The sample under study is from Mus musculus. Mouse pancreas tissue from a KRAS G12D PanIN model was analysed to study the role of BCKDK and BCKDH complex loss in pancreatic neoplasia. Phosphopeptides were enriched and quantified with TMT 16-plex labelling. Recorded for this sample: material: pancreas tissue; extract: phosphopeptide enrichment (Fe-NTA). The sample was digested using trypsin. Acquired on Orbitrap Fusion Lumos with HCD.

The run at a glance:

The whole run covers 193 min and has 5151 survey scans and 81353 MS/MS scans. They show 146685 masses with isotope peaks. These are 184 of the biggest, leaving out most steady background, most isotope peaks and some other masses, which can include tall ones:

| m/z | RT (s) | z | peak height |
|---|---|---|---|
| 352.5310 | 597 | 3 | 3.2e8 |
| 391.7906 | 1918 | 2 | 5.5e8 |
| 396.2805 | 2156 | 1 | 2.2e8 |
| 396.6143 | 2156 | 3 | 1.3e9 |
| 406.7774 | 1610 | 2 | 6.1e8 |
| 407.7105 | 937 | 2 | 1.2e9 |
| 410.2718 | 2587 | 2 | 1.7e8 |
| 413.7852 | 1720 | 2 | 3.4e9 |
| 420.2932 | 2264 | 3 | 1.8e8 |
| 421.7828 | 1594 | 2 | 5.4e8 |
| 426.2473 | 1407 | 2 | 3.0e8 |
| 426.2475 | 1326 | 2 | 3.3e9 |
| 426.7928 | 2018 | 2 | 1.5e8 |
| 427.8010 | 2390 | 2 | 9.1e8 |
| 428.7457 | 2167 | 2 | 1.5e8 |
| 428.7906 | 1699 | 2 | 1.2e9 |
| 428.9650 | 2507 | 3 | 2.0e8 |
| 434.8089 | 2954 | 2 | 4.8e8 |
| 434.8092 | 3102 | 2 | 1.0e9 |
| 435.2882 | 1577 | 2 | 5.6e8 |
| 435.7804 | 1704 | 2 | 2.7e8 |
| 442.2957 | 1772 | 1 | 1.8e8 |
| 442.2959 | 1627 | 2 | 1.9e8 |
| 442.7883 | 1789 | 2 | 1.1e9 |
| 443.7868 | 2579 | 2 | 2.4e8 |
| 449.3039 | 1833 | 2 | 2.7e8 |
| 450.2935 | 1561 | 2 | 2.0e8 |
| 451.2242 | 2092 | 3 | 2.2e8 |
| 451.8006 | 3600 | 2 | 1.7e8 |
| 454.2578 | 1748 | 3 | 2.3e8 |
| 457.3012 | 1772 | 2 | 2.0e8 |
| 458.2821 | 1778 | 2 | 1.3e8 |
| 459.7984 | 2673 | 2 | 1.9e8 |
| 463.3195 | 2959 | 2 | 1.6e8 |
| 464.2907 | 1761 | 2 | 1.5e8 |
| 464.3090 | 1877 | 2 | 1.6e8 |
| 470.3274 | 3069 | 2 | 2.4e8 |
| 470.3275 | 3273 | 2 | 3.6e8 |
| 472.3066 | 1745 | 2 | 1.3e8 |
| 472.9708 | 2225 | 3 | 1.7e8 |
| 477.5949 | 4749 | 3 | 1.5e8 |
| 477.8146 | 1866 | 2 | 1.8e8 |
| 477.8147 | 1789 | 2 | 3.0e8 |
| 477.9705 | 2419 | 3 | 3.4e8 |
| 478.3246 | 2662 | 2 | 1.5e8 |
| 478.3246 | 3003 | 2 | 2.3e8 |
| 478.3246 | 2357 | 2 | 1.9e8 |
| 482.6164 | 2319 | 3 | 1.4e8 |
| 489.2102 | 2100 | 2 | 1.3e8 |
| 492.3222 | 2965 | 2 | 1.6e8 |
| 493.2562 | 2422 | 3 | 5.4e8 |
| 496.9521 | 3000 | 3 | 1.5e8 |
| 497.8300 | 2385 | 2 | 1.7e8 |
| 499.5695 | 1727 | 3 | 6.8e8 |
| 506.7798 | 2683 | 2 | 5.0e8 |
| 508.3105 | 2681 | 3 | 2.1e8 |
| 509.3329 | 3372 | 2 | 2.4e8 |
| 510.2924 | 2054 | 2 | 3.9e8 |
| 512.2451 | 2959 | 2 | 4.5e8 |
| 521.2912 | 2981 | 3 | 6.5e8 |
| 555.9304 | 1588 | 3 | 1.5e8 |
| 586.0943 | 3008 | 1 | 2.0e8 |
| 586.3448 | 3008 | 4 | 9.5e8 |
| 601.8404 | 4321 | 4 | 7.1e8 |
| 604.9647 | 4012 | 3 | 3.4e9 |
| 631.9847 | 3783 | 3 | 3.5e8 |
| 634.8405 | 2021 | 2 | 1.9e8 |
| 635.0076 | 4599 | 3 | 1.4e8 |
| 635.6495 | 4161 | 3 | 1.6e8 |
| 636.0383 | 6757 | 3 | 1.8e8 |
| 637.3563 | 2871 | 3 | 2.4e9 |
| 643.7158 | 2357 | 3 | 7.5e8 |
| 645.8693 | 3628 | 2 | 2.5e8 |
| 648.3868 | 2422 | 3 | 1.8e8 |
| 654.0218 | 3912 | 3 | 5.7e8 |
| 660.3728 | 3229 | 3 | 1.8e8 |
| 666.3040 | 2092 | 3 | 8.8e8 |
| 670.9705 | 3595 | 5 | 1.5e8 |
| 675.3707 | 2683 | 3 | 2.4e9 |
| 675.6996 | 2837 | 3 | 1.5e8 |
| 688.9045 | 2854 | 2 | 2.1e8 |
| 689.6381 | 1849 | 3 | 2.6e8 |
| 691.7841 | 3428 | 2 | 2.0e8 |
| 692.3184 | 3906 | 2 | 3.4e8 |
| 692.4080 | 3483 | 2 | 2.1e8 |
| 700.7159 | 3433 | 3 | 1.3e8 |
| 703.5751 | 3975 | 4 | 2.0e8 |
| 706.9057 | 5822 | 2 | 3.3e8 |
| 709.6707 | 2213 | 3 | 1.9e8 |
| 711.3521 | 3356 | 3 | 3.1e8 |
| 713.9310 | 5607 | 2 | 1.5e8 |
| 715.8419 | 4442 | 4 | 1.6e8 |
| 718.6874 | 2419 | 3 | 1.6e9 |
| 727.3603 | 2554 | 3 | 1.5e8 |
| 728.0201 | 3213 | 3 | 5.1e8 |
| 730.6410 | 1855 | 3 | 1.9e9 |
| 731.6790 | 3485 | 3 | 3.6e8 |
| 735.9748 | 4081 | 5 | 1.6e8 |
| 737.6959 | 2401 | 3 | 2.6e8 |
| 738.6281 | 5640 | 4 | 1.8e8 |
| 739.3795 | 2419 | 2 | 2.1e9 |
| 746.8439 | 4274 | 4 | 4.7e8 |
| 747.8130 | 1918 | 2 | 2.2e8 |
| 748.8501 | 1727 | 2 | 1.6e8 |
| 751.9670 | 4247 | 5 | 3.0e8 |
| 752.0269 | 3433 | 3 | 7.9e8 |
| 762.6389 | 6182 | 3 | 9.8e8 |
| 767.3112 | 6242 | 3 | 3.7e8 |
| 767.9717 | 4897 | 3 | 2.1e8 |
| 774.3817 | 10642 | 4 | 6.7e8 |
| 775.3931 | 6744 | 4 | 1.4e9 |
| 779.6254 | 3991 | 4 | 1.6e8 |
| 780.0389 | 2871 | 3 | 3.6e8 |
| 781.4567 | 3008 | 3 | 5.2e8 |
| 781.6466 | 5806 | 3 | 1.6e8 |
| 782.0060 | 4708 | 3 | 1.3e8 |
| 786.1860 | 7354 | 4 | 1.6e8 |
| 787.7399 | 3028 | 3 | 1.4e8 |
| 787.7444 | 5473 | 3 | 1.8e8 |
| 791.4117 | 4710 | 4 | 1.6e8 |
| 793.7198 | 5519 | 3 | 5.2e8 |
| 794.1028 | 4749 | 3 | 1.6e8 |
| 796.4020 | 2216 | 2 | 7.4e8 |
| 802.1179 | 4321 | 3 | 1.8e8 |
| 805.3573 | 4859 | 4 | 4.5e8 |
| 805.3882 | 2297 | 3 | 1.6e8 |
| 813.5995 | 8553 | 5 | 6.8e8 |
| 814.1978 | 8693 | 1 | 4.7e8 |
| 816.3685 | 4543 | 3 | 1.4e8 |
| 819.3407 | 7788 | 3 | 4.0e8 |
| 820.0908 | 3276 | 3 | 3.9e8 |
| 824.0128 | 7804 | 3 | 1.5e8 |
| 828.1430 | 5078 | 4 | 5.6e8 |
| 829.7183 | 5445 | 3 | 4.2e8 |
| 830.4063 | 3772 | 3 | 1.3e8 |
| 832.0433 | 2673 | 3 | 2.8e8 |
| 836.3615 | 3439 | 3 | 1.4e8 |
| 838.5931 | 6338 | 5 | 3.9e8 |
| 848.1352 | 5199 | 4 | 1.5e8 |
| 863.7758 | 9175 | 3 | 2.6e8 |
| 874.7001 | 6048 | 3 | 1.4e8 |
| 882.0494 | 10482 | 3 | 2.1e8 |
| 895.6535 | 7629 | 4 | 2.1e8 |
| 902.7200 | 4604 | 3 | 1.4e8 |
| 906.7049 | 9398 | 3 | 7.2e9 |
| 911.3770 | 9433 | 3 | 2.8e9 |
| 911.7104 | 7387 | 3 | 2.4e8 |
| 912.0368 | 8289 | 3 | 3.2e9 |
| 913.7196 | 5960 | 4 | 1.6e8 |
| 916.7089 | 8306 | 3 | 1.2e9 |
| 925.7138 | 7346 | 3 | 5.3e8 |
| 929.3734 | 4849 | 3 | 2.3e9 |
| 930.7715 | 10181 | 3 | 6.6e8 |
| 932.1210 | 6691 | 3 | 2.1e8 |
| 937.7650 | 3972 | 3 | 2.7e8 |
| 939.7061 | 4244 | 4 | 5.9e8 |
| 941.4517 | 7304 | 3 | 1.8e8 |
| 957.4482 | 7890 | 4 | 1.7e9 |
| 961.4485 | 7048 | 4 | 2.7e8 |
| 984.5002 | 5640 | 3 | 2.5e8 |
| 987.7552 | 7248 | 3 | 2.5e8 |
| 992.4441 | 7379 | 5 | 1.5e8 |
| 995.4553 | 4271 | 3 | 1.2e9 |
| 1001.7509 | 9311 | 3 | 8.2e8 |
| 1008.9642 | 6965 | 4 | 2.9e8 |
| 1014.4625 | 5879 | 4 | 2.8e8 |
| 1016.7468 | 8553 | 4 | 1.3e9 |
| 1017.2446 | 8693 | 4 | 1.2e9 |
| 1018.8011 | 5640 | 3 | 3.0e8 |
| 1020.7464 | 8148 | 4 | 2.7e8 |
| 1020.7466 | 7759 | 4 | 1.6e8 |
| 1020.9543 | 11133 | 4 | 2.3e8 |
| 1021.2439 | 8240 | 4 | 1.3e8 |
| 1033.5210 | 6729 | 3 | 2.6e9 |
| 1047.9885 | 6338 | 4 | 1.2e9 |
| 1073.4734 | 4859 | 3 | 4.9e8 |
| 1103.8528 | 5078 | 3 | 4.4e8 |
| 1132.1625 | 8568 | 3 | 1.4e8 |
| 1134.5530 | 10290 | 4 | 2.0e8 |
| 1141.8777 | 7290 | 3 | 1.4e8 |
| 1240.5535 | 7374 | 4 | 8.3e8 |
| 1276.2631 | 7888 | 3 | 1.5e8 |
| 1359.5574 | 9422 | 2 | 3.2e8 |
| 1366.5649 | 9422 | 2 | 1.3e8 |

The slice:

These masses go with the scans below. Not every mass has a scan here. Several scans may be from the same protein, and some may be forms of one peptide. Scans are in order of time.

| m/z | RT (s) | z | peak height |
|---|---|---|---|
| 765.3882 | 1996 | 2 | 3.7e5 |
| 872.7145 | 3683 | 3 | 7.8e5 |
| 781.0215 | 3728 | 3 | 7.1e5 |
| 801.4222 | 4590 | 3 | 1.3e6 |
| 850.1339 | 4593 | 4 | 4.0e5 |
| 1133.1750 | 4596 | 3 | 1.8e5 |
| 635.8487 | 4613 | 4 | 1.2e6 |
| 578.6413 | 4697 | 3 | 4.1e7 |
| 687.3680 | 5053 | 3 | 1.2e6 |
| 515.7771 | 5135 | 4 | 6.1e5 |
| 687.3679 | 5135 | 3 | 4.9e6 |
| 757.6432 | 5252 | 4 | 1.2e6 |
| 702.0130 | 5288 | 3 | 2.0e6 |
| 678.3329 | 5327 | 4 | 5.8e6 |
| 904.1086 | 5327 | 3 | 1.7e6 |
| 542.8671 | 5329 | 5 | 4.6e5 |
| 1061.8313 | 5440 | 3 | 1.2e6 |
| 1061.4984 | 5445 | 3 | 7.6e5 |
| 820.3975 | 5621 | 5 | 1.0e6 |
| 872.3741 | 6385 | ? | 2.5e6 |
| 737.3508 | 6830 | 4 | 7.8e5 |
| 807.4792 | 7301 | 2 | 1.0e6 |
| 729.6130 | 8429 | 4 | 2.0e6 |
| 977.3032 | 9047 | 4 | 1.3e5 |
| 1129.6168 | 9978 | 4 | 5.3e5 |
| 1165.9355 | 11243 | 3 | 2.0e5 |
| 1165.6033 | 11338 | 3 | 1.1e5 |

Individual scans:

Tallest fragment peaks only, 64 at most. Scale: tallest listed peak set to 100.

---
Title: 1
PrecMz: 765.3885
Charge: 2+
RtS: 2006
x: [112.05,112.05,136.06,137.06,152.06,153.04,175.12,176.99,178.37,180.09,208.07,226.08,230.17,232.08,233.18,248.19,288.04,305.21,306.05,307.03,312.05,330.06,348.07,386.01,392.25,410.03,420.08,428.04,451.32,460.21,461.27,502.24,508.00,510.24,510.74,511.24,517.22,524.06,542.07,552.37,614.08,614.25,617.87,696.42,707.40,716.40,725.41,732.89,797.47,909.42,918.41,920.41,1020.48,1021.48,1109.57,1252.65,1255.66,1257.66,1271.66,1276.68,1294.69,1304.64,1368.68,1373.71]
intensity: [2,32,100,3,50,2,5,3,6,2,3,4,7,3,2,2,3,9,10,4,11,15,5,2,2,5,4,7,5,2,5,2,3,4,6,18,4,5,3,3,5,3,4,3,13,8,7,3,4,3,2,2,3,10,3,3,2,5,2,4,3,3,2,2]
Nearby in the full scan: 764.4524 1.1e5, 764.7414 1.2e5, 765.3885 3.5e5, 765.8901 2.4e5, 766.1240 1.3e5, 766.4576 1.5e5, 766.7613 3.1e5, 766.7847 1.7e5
Matched peaks:
451.32 y1
552.37 y2
696.42 y4
797.47 y5
392.25 b1
461.27 b2-98
716.40 p-98^2+
305.21 tag ion
Candidates:
1) (+304.21)-SS(+79.97)SSTGSTK(+304.21), probability 55%
2) (+304.21)-SSSS(+79.97)TGSTK(+304.21), probability 15%
3) (+304.21)-SSS(+79.97)STGSTK(+304.21), probability 15%
Protein: Espin (Q9QY28)

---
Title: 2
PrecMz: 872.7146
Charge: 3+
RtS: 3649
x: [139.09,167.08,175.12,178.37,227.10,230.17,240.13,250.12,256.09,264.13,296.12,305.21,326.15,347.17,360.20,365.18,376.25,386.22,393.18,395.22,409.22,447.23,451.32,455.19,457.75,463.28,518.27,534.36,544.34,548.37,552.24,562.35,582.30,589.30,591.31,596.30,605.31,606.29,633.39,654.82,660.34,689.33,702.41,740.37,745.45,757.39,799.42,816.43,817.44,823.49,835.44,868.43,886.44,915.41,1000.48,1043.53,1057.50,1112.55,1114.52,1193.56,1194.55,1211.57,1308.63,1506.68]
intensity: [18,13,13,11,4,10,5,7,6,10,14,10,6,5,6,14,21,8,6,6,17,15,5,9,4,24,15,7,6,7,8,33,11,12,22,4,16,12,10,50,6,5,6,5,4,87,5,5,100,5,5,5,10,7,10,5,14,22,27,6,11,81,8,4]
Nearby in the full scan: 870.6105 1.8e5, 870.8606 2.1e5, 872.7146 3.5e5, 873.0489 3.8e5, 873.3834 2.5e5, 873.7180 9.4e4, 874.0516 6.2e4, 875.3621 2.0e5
Matched peaks:
175.12 y1
360.20 y3
447.23 y4
518.27 y5
589.30 y6
660.34 y7
757.39 y8
886.44 y9
1000.48 y10
1057.50 y11
1114.52 y12
1211.57 y13
606.29 y13^2+
1308.63 y14
654.82 y14^2+
376.25 b1
463.28 b2
562.35 b3
633.39 b4
915.41 b6
740.37 y8-17
868.43 y9-18
1193.56 y13-18
1194.55 y13-17
689.33 y15-98^2+
1506.68 y16-98
544.34 b3-18
702.41 b5-98
817.44 b6-98
1043.53 b8-98
534.36 a3
227.10 int(PE)
240.13 int(PAA)
326.15 int(PGGN)
455.19 int(PGGNE)
552.24 int(PPGGNE)
305.21 tag ion
Candidates:
1) (+304.21)-ASVAS(+79.97)DPES(+79.97)PPGGNEPAAASGQR, probability 99%
Protein: mRNA cap guanine-N(7) methyltransferase (Rnmt, Q9D0L8)

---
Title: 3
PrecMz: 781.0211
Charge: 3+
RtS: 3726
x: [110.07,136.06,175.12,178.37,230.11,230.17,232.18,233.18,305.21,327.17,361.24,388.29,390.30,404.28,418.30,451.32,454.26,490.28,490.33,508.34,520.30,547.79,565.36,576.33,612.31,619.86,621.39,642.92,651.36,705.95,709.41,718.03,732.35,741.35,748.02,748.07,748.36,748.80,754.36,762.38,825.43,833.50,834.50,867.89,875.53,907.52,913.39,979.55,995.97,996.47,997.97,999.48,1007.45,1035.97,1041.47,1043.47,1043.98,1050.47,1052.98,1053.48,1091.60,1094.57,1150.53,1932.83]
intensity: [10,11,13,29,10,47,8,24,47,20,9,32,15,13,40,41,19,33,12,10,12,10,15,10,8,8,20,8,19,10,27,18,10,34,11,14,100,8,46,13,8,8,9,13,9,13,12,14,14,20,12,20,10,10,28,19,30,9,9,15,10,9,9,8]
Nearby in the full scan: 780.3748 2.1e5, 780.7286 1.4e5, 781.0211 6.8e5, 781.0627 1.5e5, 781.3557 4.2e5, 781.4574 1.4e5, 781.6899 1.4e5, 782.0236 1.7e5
Matched peaks:
175.12 y1
361.24 y4^2+
979.55 y6
490.28 y6^2+
1094.57 y7
547.79 y7^2+
612.31 y8^2+
741.35 y10^2+
418.30 b1
732.35 y10-18^2+
913.39 y13-98^2+
762.38 b4-98
390.30 a1
748.36 p-98^3+
305.21 tag ion
Candidates:
1) (+304.21)-IC(+57.02)S(+79.97)DEEEDEEK(+304.21)GGR, probability 99%
Protein: Ubinuclein-1 (Ubn1, Q4G0F8)

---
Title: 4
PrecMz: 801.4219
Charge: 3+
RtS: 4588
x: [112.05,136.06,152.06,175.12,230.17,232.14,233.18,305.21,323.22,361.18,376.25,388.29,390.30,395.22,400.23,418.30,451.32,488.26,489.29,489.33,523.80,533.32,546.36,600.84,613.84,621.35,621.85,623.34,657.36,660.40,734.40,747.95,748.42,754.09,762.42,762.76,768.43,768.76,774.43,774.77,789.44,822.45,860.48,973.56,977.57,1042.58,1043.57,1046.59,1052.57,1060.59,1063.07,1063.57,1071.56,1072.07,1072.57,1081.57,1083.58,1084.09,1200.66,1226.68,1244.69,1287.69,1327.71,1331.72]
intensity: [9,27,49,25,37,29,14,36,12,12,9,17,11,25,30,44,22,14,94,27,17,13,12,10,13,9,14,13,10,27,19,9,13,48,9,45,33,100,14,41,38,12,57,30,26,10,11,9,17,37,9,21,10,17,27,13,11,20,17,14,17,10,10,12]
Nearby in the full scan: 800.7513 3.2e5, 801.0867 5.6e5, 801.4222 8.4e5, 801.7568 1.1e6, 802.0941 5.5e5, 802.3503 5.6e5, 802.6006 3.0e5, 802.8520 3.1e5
Matched peaks:
175.12 y1
232.14 y2
361.18 y3
977.57 y6
489.29 y6^2+
418.30 b1
489.33 b2
546.36 b3
660.40 b4
789.44 b5
860.48 b6
973.56 b7
1060.59 b8
1046.59 y7-98
523.80 y7-98^2+
1244.69 y9-98
1331.72 y10-98
1042.58 b8-18
1043.57 b8-17
1327.71 b11-98
390.30 a1
768.76 p-98^3+
305.21 tag ion
Candidates:
1) (+304.21)-LAGNEALSPTS(+79.97)PSK(+304.21)EGR, probability 98%
Protein: Proline and serine-rich protein 2 (Proser2, Q8C5R2)

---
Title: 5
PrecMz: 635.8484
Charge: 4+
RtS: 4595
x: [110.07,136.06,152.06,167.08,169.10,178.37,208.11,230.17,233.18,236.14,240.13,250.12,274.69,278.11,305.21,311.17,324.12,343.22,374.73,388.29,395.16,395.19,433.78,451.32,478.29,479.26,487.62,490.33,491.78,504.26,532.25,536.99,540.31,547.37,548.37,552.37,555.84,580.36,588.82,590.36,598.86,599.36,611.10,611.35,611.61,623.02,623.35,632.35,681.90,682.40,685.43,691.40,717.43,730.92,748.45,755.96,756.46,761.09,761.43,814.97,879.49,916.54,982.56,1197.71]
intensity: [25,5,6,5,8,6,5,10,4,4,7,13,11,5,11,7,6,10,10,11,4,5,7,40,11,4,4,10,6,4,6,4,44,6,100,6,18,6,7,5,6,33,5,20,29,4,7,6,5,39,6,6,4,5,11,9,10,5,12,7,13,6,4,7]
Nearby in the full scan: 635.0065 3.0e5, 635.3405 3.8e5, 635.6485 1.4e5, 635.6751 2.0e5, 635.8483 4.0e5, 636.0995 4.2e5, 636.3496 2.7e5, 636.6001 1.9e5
Matched peaks:
451.32 y1
548.37 y2
274.69 y2^2+
685.43 y3
343.22 y3^2+
982.56 y6
491.78 y6^2+
540.31 y7^2+
433.78 b2^2+
490.33 b3^2+
555.84 b4^2+
1197.71 b5
599.36 b5^2+
623.35 y9-98^2+
590.36 b5-18^2+
682.40 b7-98^2+
730.92 b8-98^2+
814.97 b10-98^2+
879.49 b11-98^2+
611.35 p-98^4+
169.10 int(PA)
395.19 int(PPAE)
532.25 int(PPAEH)
110.07 Imm-H
305.21 tag ion
611.61 p-98^4+ isotope
Candidates:
1) (+304.21)-K(+304.21)ELMSPS(+79.97)PPAEHPK(+304.21), probability 98%
Protein: Proline and serine-rich protein 2 (Proser2, Q8C5R2)

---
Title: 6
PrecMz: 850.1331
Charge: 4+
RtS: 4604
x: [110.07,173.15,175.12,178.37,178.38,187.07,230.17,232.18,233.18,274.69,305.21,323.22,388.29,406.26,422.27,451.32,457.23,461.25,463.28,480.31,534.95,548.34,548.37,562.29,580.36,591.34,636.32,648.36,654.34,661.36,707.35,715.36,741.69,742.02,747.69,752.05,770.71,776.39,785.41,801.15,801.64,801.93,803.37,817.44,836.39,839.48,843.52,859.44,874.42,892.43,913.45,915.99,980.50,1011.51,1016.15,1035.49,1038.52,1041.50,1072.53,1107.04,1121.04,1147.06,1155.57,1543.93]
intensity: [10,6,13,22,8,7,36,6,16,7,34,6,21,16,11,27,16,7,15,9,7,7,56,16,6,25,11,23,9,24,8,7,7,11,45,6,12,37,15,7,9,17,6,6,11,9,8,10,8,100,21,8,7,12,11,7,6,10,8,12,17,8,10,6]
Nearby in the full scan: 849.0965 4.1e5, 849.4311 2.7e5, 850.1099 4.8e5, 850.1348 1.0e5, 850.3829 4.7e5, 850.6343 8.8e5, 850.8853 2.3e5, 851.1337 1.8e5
Matched peaks:
175.12 y1
461.25 y4
562.29 y5
661.36 y6
776.39 y7
913.45 y8
457.23 y8^2+
1041.50 y9
801.93 y11^2+
534.95 y11^3+
859.44 y12^2+
915.99 y13^2+
980.50 y14^2+
406.26 b1
463.28 b2
591.34 b3
648.36 b4
892.43 b6
1072.53 y16-98^2+
874.42 b6-18
187.07 int(GE)
548.34 int(DK(+304.21))
110.07 Imm-H
305.21 tag ion
Candidates:
1) (+304.21)-TGQGEDPS(+79.97)S(+79.97)DELDK(+304.21)EQHDVTNATR, probability 99%
Protein: E3 UFM1-protein ligase 1 (Ufl1, Q8CCJ3)

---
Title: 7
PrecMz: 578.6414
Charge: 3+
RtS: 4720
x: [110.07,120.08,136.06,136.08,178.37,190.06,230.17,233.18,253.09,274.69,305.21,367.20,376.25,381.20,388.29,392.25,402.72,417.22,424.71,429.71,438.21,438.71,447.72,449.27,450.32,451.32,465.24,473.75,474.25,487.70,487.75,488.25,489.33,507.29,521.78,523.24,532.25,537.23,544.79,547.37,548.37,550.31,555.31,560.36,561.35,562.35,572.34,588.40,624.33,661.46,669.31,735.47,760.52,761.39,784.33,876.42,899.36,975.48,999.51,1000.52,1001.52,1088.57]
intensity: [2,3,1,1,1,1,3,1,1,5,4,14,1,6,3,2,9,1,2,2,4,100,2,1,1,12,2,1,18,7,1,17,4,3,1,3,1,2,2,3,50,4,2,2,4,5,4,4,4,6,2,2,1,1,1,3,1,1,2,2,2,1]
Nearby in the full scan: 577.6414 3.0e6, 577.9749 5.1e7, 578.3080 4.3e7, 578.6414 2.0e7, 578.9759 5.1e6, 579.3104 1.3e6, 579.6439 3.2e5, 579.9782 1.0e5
Matched peaks:
451.32 y1
548.37 y2
274.69 y2^2+
661.46 y3
760.52 y4
392.25 b1
555.31 b2
487.70 b5^2+
537.23 b6^2+
624.33 b3-98
761.39 b4-98
381.20 b4-98^2+
876.42 b5-98
438.71 b5-98^2+
975.48 b6-98
488.25 b6-98^2+
1088.57 b7-98
544.79 b7-98^2+
253.09 int(HD)
465.24 int(HDVL)
110.07 Imm-H
136.08 Imm-Y
305.21 tag ion
Candidates:
1) (+304.21)-SYS(+79.97)HDVLPK(+304.21), probability 99%
Protein: GRB2-associated-binding protein 1 (Gab1, Q9QYY0)

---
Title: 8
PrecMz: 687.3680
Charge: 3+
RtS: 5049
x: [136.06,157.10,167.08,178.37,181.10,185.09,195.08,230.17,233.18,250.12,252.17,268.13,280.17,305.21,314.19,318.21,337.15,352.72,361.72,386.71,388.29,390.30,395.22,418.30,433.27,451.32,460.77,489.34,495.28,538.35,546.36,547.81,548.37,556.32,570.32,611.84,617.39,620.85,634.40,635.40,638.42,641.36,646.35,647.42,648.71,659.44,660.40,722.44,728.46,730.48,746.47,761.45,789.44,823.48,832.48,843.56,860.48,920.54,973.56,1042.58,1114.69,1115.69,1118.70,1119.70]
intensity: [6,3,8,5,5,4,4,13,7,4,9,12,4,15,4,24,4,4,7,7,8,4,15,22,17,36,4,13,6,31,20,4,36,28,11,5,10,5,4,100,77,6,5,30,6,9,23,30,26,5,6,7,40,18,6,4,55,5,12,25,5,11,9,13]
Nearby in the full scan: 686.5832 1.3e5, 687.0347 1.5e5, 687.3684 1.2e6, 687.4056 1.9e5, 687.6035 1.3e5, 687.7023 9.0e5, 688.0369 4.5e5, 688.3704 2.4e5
Against scan 4, the neutral mass is about 342.16 Da lighter. The peaks in common include scan 4's b1, b2, b3, b4, b5, b6 and b7. Moved by the same mass, divided by the ion's charge: scan 4's y6 to 635.40 (y3 here), y6^2+ to 318.21 (y3^2+ here).
Matched peaks:
451.32 y1
538.35 y2
635.40 y3
318.21 y3^2+
722.44 y4
361.72 y4^2+
823.48 y5
920.54 y6
460.77 y6^2+
418.30 b1
489.34 b2
546.36 b3
660.40 b4
789.44 b5
860.48 b6
973.56 b7
617.39 y3-18
352.72 y4-18^2+
495.28 y7-98^2+
1042.58 b8-98
390.30 a1
761.45 a5
832.48 a6
157.10 int(SP-28)
167.08 int(SP-18)
185.09 int(SP)
305.21 tag ion
Candidates:
1) (+304.21)-LAGNEALS(+79.97)PTSPSK(+304.21), probability 99%
Protein: Proline and serine-rich protein 2 (Proser2, Q8C5R2)

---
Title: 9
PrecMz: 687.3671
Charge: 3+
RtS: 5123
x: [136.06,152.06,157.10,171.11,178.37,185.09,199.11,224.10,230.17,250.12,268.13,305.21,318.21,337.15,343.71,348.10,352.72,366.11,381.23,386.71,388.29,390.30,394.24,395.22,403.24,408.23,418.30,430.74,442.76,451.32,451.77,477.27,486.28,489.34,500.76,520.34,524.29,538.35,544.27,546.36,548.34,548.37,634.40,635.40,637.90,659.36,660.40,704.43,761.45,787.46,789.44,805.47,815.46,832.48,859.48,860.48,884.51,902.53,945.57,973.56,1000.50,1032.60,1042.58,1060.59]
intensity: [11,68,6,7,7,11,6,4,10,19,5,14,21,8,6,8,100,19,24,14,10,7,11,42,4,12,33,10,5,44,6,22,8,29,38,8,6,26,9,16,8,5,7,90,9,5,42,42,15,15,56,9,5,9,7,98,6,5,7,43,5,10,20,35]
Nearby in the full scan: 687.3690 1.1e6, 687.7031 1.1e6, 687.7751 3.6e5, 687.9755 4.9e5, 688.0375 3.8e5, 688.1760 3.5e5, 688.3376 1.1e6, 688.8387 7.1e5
The same precursor as scan 8. A modification may sit on another residue here, which would move the fragments between the two sites. Recurring here: that scan's b4, b5, b6, b7, y1, y2, y3 and y3^2+.
Matched peaks:
451.32 y1
538.35 y2
635.40 y3
318.21 y3^2+
1000.50 y6
500.76 y6^2+
544.27 y7^2+
418.30 b1
489.34 b2
546.36 b3
660.40 b4
789.44 b5
860.48 b6
973.56 b7
1060.59 b8
520.34 y2-18
704.43 y4-98
352.72 y4-98^2+
805.47 y5-98
403.24 y5-98^2+
902.53 y6-98
451.77 y6-98^2+
1042.58 b8-18
390.30 a1
761.45 a5
832.48 a6
945.57 a7
1032.60 a8
157.10 int(SP-28)
171.11 int(PT-28)
185.09 int(SP)
199.11 int(PT)
348.10 int(PTS(+79.97)-18)
366.11 int(PTS(+79.97))
305.21 tag ion
Candidates:
1) (+304.21)-LAGNEALSPTS(+79.97)PSK(+304.21), probability 98%
Protein: Proline and serine-rich protein 2 (Proser2, Q8C5R2)

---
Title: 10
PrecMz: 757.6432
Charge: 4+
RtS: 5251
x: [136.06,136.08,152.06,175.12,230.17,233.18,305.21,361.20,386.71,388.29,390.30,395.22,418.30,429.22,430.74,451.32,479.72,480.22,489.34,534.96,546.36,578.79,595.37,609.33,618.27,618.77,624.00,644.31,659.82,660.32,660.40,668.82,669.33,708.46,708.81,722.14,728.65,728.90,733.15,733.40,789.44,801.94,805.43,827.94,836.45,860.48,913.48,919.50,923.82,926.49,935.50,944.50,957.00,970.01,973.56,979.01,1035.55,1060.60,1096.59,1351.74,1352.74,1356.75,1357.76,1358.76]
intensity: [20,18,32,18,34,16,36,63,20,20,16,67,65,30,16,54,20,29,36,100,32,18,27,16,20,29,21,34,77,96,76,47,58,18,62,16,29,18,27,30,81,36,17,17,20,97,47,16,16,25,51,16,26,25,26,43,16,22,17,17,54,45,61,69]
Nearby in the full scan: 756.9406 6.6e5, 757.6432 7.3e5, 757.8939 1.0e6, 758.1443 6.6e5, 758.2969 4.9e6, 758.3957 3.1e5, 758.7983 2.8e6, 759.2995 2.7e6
Against scan 4, the neutral mass is about 625.30 Da heavier. The peaks in common include that scan's b2, b3, b4, b5, b6, b7, b8 and y1. Shifted by that mass, divided by the ion's charge: scan 4's y6^2+ to 801.94 (y11^2+ here).
Matched peaks:
175.12 y1
361.20 y2
644.31 y5
429.22 y7^2+
801.94 y11^2+
534.96 y11^3+
418.30 b1
489.34 b2
546.36 b3
660.40 b4
789.44 b5
860.48 b6
973.56 b7
1060.60 b8
836.45 y12-98^2+
935.50 y14-98^2+
979.01 y15-98^2+
1035.55 y16-98^2+
390.30 a1
733.15 p-98^4+
305.21 tag ion
733.40 p-98^4+ isotope
Candidates:
1) (+304.21)-LAGNEALSPTS(+79.97)PSK(+304.21)EGRPGEWR, probability 95%
Protein: Proline and serine-rich protein 2 (Proser2, Q8C5R2)

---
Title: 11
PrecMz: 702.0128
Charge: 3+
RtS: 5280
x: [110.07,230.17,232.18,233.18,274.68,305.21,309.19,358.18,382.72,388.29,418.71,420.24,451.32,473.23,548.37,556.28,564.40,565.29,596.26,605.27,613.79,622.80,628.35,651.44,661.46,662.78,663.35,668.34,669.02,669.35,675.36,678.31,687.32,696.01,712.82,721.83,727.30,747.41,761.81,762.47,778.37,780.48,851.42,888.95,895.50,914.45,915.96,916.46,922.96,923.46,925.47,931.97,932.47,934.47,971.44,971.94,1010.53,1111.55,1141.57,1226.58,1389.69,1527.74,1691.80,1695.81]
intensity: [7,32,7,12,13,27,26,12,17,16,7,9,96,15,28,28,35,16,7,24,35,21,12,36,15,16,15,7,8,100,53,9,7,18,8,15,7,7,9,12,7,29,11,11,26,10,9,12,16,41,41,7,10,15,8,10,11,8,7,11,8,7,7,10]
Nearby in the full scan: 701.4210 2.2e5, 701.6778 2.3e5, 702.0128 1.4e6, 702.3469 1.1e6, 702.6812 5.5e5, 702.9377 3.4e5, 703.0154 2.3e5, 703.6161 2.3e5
Matched peaks:
451.32 y1
564.40 y2
651.44 y3
780.48 y4
895.50 y5
1010.53 y6
1141.57 y7
1389.69 y9
274.68 b2^2+
358.18 b3^2+
605.27 b7^2+
662.78 b8^2+
727.30 b9^2+
762.47 y4-18
309.19 b3-98^2+
382.72 b4-98^2+
473.23 b5-18^2+
1111.55 b7-98
556.28 b7-98^2+
596.26 b7-18^2+
1226.58 b8-98
613.79 b8-98^2+
678.31 b9-98^2+
721.83 b10-98^2+
761.81 b10-18^2+
778.37 b11-98^2+
669.35 p-98^3+
696.01 p-18^3+
305.21 tag ion
Candidates:
1) (+304.21)-SRS(+79.97)FTMDDESLK(+304.21), probability 90%
2) (+304.21)-S(+79.97)RSFTMDDESLK(+304.21), probability 10%
Protein: Proline and serine-rich protein 2 (Proser2, Q8C5R2)

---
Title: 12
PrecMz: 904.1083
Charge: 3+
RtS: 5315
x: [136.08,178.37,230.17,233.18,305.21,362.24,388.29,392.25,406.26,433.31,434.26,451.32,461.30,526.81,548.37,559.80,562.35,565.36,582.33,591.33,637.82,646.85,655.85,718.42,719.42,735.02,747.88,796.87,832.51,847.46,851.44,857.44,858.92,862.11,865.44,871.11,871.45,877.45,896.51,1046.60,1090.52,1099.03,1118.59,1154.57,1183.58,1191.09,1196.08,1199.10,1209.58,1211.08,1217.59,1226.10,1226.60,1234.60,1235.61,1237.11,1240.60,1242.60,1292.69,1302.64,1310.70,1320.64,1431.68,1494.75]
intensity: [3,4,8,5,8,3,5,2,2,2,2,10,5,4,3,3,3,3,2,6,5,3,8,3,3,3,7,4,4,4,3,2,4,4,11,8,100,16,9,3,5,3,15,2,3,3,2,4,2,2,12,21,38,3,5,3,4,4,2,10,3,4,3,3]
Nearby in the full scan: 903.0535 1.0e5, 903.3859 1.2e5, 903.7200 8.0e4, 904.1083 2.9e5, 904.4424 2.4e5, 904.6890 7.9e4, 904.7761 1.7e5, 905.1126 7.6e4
Matched peaks:
451.32 y1
565.36 y3
896.51 y6
526.81 y7^2+
591.33 y8^2+
1310.70 y9
655.85 y9^2+
796.87 y11^2+
362.24 b1
461.30 b2
718.42 b4
847.46 b5
1118.59 b7
559.80 b7^2+
582.33 y8-18^2+
1292.69 y9-18
646.85 y9-18^2+
1494.75 y11-98
747.88 y11-98^2+
1302.64 b9-98
1431.68 b10-98
858.92 b12-98^2+
433.31 a2
871.45 p-98^3+
305.21 tag ion
Candidates:
1) (+304.21)-GVWAERDS(+79.97)DEERPSFGGK(+304.21), probability 99%
Protein: Tuftelin-interacting protein 11 (Tfip11, Q9ERA6)

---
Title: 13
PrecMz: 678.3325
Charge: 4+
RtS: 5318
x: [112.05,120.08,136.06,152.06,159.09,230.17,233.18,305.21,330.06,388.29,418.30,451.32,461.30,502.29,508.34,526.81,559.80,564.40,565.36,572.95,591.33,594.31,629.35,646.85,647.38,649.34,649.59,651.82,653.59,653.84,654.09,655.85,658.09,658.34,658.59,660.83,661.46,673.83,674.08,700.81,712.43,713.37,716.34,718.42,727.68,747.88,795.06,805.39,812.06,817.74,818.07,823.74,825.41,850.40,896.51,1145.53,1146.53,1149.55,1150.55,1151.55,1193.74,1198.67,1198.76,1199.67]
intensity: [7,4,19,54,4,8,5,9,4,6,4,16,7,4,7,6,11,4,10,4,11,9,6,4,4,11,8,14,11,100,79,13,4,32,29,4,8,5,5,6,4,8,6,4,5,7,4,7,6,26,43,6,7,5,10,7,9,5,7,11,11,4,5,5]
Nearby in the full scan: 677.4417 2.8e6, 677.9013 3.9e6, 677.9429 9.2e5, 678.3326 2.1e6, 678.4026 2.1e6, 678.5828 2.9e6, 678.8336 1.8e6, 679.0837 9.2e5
Same neutral mass as scan 12, at another charge and at about the same time. Shared peaks include scan 12's b4, b7^2+, y1, y3, y6, y7^2+, y8^2+ and y9^2+.
Matched peaks:
451.32 y1
508.34 y2
565.36 y3
712.43 y4
896.51 y6
526.81 y7^2+
591.33 y8^2+
655.85 y9^2+
713.37 y10^2+
461.30 b2
647.38 b3
718.42 b4
502.29 b6^2+
559.80 b7^2+
700.81 b9^2+
646.85 y9-18^2+
747.88 y11-98^2+
805.39 y12-98^2+
594.31 b8-98^2+
651.82 b9-98^2+
716.34 b10-98^2+
653.84 p-98^4+
673.83 p-18^4+
674.08 p-17^4+
120.08 Imm-F
159.09 Imm-W
305.21 tag ion
654.09 p-98^4+ isotope
Candidates:
1) (+304.21)-GVWAERDS(+79.97)DEERPSFGGK(+304.21), probability 99%
Protein: Tuftelin-interacting protein 11 (Tfip11, Q9ERA6)

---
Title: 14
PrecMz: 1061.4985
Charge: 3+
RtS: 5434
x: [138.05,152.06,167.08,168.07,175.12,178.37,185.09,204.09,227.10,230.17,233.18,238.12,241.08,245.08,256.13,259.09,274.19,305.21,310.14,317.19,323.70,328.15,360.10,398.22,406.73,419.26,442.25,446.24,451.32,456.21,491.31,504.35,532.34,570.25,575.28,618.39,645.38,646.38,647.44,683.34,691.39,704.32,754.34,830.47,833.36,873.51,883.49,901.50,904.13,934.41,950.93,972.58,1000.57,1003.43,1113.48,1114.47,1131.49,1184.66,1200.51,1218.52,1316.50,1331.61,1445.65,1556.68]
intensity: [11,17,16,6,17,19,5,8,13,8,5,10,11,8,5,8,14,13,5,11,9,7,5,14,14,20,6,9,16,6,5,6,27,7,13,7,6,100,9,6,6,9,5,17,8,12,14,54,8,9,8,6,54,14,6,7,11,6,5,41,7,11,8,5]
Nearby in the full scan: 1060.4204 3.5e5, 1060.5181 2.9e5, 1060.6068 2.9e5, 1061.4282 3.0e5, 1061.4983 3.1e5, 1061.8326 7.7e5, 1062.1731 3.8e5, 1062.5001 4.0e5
Matched peaks:
175.12 y1
317.19 y3
446.24 y4
575.28 y5
704.32 y6
833.36 y7
934.41 y8
1316.50 y11
419.26 b1
532.34 b2
646.38 b3
830.47 b5
901.50 b6
1000.57 b7
1184.66 b9
1003.43 y9-98
1131.49 y10-98
1218.52 y11-98
1331.61 y12-98
1445.65 y13-98
950.93 y17-98^2+
883.49 b6-18
504.35 a2
618.39 a3
873.51 a6
972.58 a7
167.08 int(PS-18)
185.09 int(PS)
227.10 int(PE)
238.12 int(PSA-18)
241.08 int(EE-18)
256.13 int(PSA)
259.09 int(EE)
310.14 int(PET-18)
328.15 int(PET)
456.21 int(PETQ)
570.25 int(PETQN)
683.34 int(PETQNL)
305.21 tag ion
Candidates:
1) (+304.21)-NLNPSAVPSPETQNLSQS(+79.97)TEEEEAAR, probability 95%
Protein: CMRF35-like molecule 9 (Cd300lg, Q1ERP8)

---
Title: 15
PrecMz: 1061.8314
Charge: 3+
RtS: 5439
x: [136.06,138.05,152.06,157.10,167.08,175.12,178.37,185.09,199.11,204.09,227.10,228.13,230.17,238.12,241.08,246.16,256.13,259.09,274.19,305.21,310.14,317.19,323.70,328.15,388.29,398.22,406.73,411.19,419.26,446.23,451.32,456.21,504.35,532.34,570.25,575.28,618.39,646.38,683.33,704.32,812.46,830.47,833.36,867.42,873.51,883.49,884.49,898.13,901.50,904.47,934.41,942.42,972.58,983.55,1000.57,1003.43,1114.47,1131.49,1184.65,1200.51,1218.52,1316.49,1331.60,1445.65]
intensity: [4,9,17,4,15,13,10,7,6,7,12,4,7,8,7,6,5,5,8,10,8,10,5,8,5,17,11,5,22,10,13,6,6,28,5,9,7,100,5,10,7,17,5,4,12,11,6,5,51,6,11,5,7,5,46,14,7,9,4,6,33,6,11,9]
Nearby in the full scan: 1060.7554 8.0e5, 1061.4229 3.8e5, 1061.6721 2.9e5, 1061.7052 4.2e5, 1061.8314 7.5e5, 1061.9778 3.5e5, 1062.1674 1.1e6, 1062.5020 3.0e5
Matched peaks:
175.12 y1
246.16 y2
317.19 y3
446.23 y4
575.28 y5
704.32 y6
833.36 y7
934.41 y8
1316.49 y11
419.26 b1
532.34 b2
646.38 b3
830.47 b5
901.50 b6
1000.57 b7
1184.65 b9
1003.43 y9-98
1131.49 y10-98
1218.52 y11-98
1331.60 y12-98
1445.65 y13-98
812.46 b5-18
883.49 b6-18
884.49 b6-17
983.55 b7-17
504.35 a2
618.39 a3
873.51 a6
972.58 a7
157.10 int(PS-28)
167.08 int(PS-18)
185.09 int(PS)
199.11 int(PE-28)
227.10 int(PE)
228.13 int(LN)
238.12 int(PSA-18)
241.08 int(EE-18)
256.13 int(PSA)
259.09 int(EE)
310.14 int(PET-18)
328.15 int(PET)
411.19 int(PSPE)
456.21 int(PETQ)
570.25 int(PETQN)
683.33 int(PETQNL)
305.21 tag ion
Candidates:
1) (+304.21)-NLNPSAVPSPETQNLSQS(+79.97)TEEEEAAR as its M+1 isotope, probability 95%
Protein: CMRF35-like molecule 9 (Cd300lg, Q1ERP8)

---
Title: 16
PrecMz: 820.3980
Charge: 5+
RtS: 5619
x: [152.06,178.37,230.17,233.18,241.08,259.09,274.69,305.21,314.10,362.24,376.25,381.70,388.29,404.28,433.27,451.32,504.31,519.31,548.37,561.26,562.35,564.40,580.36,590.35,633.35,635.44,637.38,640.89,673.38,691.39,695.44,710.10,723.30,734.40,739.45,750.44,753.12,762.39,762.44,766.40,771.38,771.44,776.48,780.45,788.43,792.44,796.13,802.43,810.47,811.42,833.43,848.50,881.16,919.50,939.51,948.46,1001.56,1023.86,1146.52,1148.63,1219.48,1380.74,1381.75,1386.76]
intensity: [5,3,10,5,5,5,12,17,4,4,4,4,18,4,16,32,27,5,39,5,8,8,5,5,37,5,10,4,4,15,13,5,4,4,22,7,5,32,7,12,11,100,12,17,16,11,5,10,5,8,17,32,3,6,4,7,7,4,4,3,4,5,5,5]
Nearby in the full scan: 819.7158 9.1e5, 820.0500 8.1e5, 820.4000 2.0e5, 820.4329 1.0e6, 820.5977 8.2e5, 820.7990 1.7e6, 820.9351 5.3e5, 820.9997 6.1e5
Matched peaks:
451.32 y1
548.37 y2
274.69 y2^2+
695.44 y3
810.47 y4
939.51 y5
750.44 y7^2+
848.50 y9^2+
710.10 y10^3+
753.12 y11^3+
796.13 y12^3+
362.24 b1
433.27 b2
504.31 b3
633.35 b4
762.39 b5
833.43 b6
948.46 b7
1146.52 b9-98
734.40 a5
241.08 int(EE-18)
259.09 int(EE)
562.35 int(EK(+304.21))
673.38 int(EEK(+304.21)-18)
691.39 int(EEK(+304.21))
1001.56 int(PVK(+304.21)QED)
305.21 tag ion
Candidates:
1) (+304.21)-GAAEEADS(+79.97)EDS(+79.97)DAEEK(+304.21)PVK(+304.21)QEDFPK(+304.21), probability 99%
Protein: Tuftelin-interacting protein 11 (Tfip11, Q9ERA6)

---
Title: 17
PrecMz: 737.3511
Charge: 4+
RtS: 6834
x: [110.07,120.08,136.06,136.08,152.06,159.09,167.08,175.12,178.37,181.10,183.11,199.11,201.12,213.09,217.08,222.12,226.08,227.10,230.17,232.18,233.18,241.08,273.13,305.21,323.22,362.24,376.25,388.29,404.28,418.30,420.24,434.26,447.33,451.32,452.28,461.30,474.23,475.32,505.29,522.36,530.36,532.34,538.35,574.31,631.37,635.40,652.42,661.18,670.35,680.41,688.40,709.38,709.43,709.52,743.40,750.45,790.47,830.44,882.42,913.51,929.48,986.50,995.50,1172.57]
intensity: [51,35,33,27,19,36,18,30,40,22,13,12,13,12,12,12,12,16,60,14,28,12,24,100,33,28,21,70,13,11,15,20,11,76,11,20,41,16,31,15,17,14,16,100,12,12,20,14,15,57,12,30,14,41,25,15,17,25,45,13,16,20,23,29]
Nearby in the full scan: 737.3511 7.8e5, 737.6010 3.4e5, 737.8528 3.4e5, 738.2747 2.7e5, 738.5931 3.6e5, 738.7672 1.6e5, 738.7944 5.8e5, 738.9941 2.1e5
Matched peaks:
451.32 y1
538.35 y2
635.40 y3
434.26 b1
882.42 b5
995.50 b6
120.08 Imm-F
136.08 Imm-Y
305.21 tag ion
Candidates:
1) (+304.21)-EFGEDLVEQNSSYVQDS(+79.97)PSK(+304.21), probability 55%
2) (+304.21)-EFGEDLVEQNSSY(+79.97)VQDSPSK(+304.21), probability 15%
3) (+304.21)-EFGEDLVEQNS(+79.97)SYVQDSPSK(+304.21), probability 10%
4) (+304.21)-EFGEDLVEQNSS(+79.97)YVQDSPSK(+304.21), probability 10%
Protein: mRNA cap guanine-N(7) methyltransferase (Rnmt, Q9D0L8)

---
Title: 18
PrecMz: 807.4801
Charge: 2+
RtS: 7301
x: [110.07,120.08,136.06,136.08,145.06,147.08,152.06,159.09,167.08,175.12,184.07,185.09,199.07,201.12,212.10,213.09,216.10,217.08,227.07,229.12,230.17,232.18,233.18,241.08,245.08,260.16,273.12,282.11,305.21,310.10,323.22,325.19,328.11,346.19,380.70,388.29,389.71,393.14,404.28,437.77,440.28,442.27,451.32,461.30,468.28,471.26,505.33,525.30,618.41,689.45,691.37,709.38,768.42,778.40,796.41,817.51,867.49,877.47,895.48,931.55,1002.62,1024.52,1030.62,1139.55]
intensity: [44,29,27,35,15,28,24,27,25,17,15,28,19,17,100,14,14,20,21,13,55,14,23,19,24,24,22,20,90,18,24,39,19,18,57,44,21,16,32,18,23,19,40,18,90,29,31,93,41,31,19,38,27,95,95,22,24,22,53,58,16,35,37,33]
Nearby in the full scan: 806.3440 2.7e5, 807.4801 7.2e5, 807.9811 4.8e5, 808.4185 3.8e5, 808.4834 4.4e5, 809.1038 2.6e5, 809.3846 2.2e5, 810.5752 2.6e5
Matched peaks: no ion series assigned
Candidates: no reliable match

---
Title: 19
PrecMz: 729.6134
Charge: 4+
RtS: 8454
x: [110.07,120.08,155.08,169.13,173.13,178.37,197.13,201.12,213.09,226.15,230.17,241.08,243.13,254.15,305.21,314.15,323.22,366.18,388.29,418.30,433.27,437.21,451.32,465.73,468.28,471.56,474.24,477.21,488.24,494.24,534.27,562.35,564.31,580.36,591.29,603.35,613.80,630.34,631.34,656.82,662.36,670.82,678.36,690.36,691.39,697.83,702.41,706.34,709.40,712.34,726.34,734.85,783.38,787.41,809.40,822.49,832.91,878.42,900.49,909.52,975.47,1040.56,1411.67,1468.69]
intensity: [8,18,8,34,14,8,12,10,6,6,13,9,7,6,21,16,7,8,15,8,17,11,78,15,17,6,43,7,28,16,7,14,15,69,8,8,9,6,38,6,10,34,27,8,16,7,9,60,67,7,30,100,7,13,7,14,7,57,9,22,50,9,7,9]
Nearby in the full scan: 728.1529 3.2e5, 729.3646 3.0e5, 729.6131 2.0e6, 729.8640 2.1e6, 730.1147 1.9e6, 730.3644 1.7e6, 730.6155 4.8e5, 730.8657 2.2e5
Matched peaks:
451.32 y1
580.36 y2
709.40 y3
822.49 y4
909.52 y5
1040.56 y6
433.27 b1
564.31 b2
678.36 b3
809.40 b4
562.35 y2-18
691.39 y3-18
878.42 b5-98
975.47 b6-98
1411.67 b11-98
1468.69 b12-98
254.15 int(GPV)
366.18 int(PPGN)
437.21 int(PPGNA)
494.24 int(PPGNAG)
534.27 int(PPPGNA)
305.21 tag ion
Candidates:
1) (+304.21)-QMNMS(+79.97)PPPGNAGPVIMSLEEK(+304.21), probability 99%
Protein: Polyadenylate-binding protein 2 (Pabpn1, Q8CCS6)

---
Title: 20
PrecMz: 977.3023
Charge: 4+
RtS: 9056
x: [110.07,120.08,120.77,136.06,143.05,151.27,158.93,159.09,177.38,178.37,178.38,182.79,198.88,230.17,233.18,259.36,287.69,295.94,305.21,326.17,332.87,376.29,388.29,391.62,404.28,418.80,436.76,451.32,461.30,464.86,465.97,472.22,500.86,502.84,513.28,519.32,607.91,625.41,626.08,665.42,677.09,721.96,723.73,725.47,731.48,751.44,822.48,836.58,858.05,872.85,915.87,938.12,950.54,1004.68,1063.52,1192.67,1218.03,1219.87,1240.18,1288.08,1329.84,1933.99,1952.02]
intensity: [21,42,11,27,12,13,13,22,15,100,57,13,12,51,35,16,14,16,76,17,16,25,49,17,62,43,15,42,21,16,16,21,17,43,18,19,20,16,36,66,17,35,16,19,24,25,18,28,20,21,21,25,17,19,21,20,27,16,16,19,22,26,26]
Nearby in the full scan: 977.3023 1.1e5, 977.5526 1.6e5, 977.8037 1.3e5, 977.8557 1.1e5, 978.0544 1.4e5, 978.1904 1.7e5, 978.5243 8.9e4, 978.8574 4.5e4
Matched peaks:
404.28 b1
836.58 b2
418.80 b2^2+
1004.68 b4
502.84 b4^2+
607.91 b6^2+
1329.84 b7
665.42 b7^2+
721.96 b8^2+
938.12 b9^2+
872.85 b15^3+
915.87 b16^3+
751.44 y7-98
822.48 y8-98
950.54 y9-98
1192.67 y11-98
1933.99 y17-98
376.29 a1
326.17 int(PLD)
159.09 Imm-W
305.21 tag ion
Candidates:
1) (+304.21)-VK(+304.21)PAPLDIK(+304.21)PLSEWEELQAPVRS(+79.97)PIT, probability 85%
Protein: GRB2-associated-binding protein 1 (Gab1, Q9QYY0)

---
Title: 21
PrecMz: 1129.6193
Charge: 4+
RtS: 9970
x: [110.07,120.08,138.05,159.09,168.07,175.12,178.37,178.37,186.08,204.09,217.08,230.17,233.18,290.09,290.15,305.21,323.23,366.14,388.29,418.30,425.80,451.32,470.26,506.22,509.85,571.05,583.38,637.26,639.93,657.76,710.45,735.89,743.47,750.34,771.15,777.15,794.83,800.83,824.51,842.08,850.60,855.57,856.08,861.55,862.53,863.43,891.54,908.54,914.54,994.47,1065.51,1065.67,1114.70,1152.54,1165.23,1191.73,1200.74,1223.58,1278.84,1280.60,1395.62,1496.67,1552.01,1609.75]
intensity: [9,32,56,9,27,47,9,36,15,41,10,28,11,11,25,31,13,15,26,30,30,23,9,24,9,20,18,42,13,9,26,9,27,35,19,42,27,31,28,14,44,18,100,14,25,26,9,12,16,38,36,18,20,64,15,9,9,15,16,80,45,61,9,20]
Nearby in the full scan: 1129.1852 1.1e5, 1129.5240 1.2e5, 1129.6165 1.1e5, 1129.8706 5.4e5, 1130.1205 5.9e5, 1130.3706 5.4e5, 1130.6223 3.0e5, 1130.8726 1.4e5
Matched peaks:
175.12 y1
290.15 y2
506.22 y4
637.26 y5
750.34 y6
863.43 y7
994.47 y8
1065.51 y9
1152.54 y10
1223.58 y11
1280.60 y12
1395.62 y13
1496.67 y14
1609.75 y15
418.30 b1
850.60 b2
425.80 b2^2+
509.85 b4^2+
583.38 b5^2+
1278.84 b6
639.93 b6^2+
856.08 b7^2+
571.05 b7^3+
657.76 b9^3+
710.45 b11^3+
1114.70 b12^2+
743.47 b12^3+
1165.23 b13^2+
777.15 b13^3+
1200.74 b14^2+
800.83 b14^3+
824.51 b15^3+
862.53 b16^3+
891.54 b17^3+
1191.73 b14-18^2+
217.08 int(TD)
861.55 int(PAFIK(+304.21))
120.08 Imm-F
305.21 tag ion
Candidates:
1) (+304.21)-LK(+304.21)PAFIK(+304.21)PYGTVTAANSSFLTDGASAMLIMSEDR, probability 99%
Protein: Trifunctional enzyme subunit beta, mitochondrial (Hadhb, Q99JY0)

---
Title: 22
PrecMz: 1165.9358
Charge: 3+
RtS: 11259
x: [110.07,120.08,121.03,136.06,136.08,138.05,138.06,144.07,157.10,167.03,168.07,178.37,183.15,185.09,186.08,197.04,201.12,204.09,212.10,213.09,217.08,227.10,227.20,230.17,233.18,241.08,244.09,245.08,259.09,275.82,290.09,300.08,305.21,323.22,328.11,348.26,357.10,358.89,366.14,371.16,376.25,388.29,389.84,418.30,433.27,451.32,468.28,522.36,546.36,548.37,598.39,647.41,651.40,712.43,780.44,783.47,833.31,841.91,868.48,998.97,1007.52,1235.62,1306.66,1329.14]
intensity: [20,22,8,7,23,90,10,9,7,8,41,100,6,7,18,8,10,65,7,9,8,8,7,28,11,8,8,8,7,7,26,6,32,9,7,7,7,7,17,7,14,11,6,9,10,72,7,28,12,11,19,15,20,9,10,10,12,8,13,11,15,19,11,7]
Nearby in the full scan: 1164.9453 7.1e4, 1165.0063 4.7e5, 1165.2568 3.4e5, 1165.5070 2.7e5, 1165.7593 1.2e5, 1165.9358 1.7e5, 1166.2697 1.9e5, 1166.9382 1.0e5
Matched peaks:
451.32 y1
598.39 y2
712.43 y3
783.47 y4
376.25 b1
433.27 b2
546.36 b3
647.41 b4
1007.52 b7
1235.62 b9
1306.66 b10
348.26 a1
110.07 Imm-H
120.08 Imm-F
305.21 tag ion
Candidates:
1) (+304.21)-AGLTMNDIDAFEFHEAFSGQILANFK(+304.21) as its M+1 isotope, probability 90%
Protein: Trifunctional enzyme subunit beta, mitochondrial (Hadhb, Q99JY0)

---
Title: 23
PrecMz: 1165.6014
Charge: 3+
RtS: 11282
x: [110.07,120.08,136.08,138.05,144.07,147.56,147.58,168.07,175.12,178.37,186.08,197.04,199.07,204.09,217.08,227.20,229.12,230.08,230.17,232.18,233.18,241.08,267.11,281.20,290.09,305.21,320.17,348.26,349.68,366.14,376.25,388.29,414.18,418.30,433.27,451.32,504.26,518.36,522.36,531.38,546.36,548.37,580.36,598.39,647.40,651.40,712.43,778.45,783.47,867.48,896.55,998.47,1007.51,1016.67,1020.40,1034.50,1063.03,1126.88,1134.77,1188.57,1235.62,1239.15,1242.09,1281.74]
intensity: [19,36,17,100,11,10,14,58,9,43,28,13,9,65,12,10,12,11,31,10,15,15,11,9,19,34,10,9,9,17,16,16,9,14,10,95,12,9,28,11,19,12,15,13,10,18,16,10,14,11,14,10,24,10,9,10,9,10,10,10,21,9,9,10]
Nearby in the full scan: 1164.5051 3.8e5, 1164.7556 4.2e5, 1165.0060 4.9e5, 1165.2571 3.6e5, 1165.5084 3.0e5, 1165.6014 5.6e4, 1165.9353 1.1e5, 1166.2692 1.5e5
Matched peaks:
451.32 y1
598.39 y2
712.43 y3
783.47 y4
896.55 y5
1281.74 y9
376.25 b1
433.27 b2
546.36 b3
647.40 b4
778.45 b5
1007.51 b7
1235.62 b9
998.47 b15^2+
348.26 a1
518.36 a3
414.18 int(EFH)
110.07 Imm-H
120.08 Imm-F
305.21 tag ion
Candidates:
1) (+304.21)-AGLTMNDIDAFEFHEAFSGQILANFK(+304.21), probability 99%
Protein: Trifunctional enzyme subunit beta, mitochondrial (Hadhb, Q99JY0)

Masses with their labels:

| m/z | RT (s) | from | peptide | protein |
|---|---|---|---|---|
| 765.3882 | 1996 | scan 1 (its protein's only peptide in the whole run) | (+304.21)-SS(+79.97)SSTGSTK(+304.21) (site uncertain) | Espin (Q9QY28) (rests on one peptide) |
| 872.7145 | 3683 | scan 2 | (+304.21)-ASVAS(+79.97)DPES(+79.97)PPGGNEPAAASGQR | Rnmt |
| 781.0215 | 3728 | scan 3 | (+304.21)-IC(+57.02)S(+79.97)DEEEDEEK(+304.21)GGR | Ubn1 |
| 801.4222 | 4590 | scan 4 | (+304.21)-LAGNEALSPTS(+79.97)PSK(+304.21)EGR | Proser2 |
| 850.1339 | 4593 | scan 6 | (+304.21)-TGQGEDPS(+79.97)S(+79.97)DELDK(+304.21)EQHDVTNATR | Ufl1 |
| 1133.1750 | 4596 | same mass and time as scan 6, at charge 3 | (+304.21)-TGQGEDPS(+79.97)S(+79.97)DELDK(+304.21)EQHDVTNATR | Ufl1 |
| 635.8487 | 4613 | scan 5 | (+304.21)-K(+304.21)ELMSPS(+79.97)PPAEHPK(+304.21) | Proser2 |
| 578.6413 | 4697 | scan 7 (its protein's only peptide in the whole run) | (+304.21)-SYS(+79.97)HDVLPK(+304.21) | Gab1 (rests on one peptide) |
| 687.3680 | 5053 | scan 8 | (+304.21)-LAGNEALS(+79.97)PTSPSK(+304.21) | Proser2 |
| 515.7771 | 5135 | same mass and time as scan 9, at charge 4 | (+304.21)-LAGNEALSPTS(+79.97)PSK(+304.21) | Proser2 |
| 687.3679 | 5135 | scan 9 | (+304.21)-LAGNEALSPTS(+79.97)PSK(+304.21) | Proser2 |
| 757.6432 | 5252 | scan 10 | (+304.21)-LAGNEALSPTS(+79.97)PSK(+304.21)EGRPGEWR | Proser2 |
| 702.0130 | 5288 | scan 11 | (+304.21)-SRS(+79.97)FTMDDESLK(+304.21) (site uncertain) | Proser2 |
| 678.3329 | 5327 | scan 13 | (+304.21)-GVWAERDS(+79.97)DEERPSFGGK(+304.21) | Tfip11 |
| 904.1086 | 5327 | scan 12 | (+304.21)-GVWAERDS(+79.97)DEERPSFGGK(+304.21) | Tfip11 |
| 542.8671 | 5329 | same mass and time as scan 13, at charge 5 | (+304.21)-GVWAERDS(+79.97)DEERPSFGGK(+304.21) | Tfip11 |
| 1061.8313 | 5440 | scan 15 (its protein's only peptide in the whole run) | (+304.21)-NLNPSAVPSPETQNLSQS(+79.97)TEEEEAAR as its M+1 isotope | Cd300lg (rests on one peptide) |
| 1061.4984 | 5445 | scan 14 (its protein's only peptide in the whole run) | (+304.21)-NLNPSAVPSPETQNLSQS(+79.97)TEEEEAAR | Cd300lg (rests on one peptide) |
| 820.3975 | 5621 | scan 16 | (+304.21)-GAAEEADS(+79.97)EDS(+79.97)DAEEK(+304.21)PVK(+304.21)QEDFPK(+304.21) | Tfip11 |
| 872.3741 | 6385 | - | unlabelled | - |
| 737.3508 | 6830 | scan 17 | (+304.21)-EFGEDLVEQNSSYVQDS(+79.97)PSK(+304.21) (site uncertain) | Rnmt |
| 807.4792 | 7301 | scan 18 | unlabelled | - |
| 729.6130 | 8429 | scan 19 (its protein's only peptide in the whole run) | (+304.21)-QMNMS(+79.97)PPPGNAGPVIMSLEEK(+304.21) | Pabpn1 (rests on one peptide) |
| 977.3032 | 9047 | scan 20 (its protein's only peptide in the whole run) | (+304.21)-VK(+304.21)PAPLDIK(+304.21)PLSEWEELQAPVRS(+79.97)PIT | Gab1 (rests on one peptide) |
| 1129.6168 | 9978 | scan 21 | (+304.21)-LK(+304.21)PAFIK(+304.21)PYGTVTAANSSFLTDGASAMLIMSEDR | Hadhb |
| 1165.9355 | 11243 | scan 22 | (+304.21)-AGLTMNDIDAFEFHEAFSGQILANFK(+304.21) as its M+1 isotope | Hadhb |
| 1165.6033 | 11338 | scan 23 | (+304.21)-AGLTMNDIDAFEFHEAFSGQILANFK(+304.21) | Hadhb |

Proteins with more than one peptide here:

- Scans 2 and 17: 2 peptides of mRNA cap guanine-N(7) methyltransferase (Rnmt, Q9D0L8). These scans cover residues 7-29 and 48-67 of its 465 residues.
- Scans 4, 5, 8, 9, 10 and 11: 5 peptides of Proline and serine-rich protein 2 (Proser2, Q8C5R2). These scans cover residues 41-52, 181-194 and 213-234 of its 471 residues.
- Scans 7 and 20: 2 peptides of GRB2-associated-binding protein 1 (Gab1, Q9QYY0). These scans cover residues 264-272 and 530-555 of its 695 residues.
- Scans 12, 13 and 16: 2 peptides of Tuftelin-interacting protein 11 (Tfip11, Q9ERA6). These scans cover residues 53-70 and 89-113 of its 838 residues.
- Scans 21, 22 and 23: 2 peptides of Trifunctional enzyme subunit beta, mitochondrial (Hadhb, Q99JY0). These scans cover residues 293-326 and 367-392 of its 475 residues.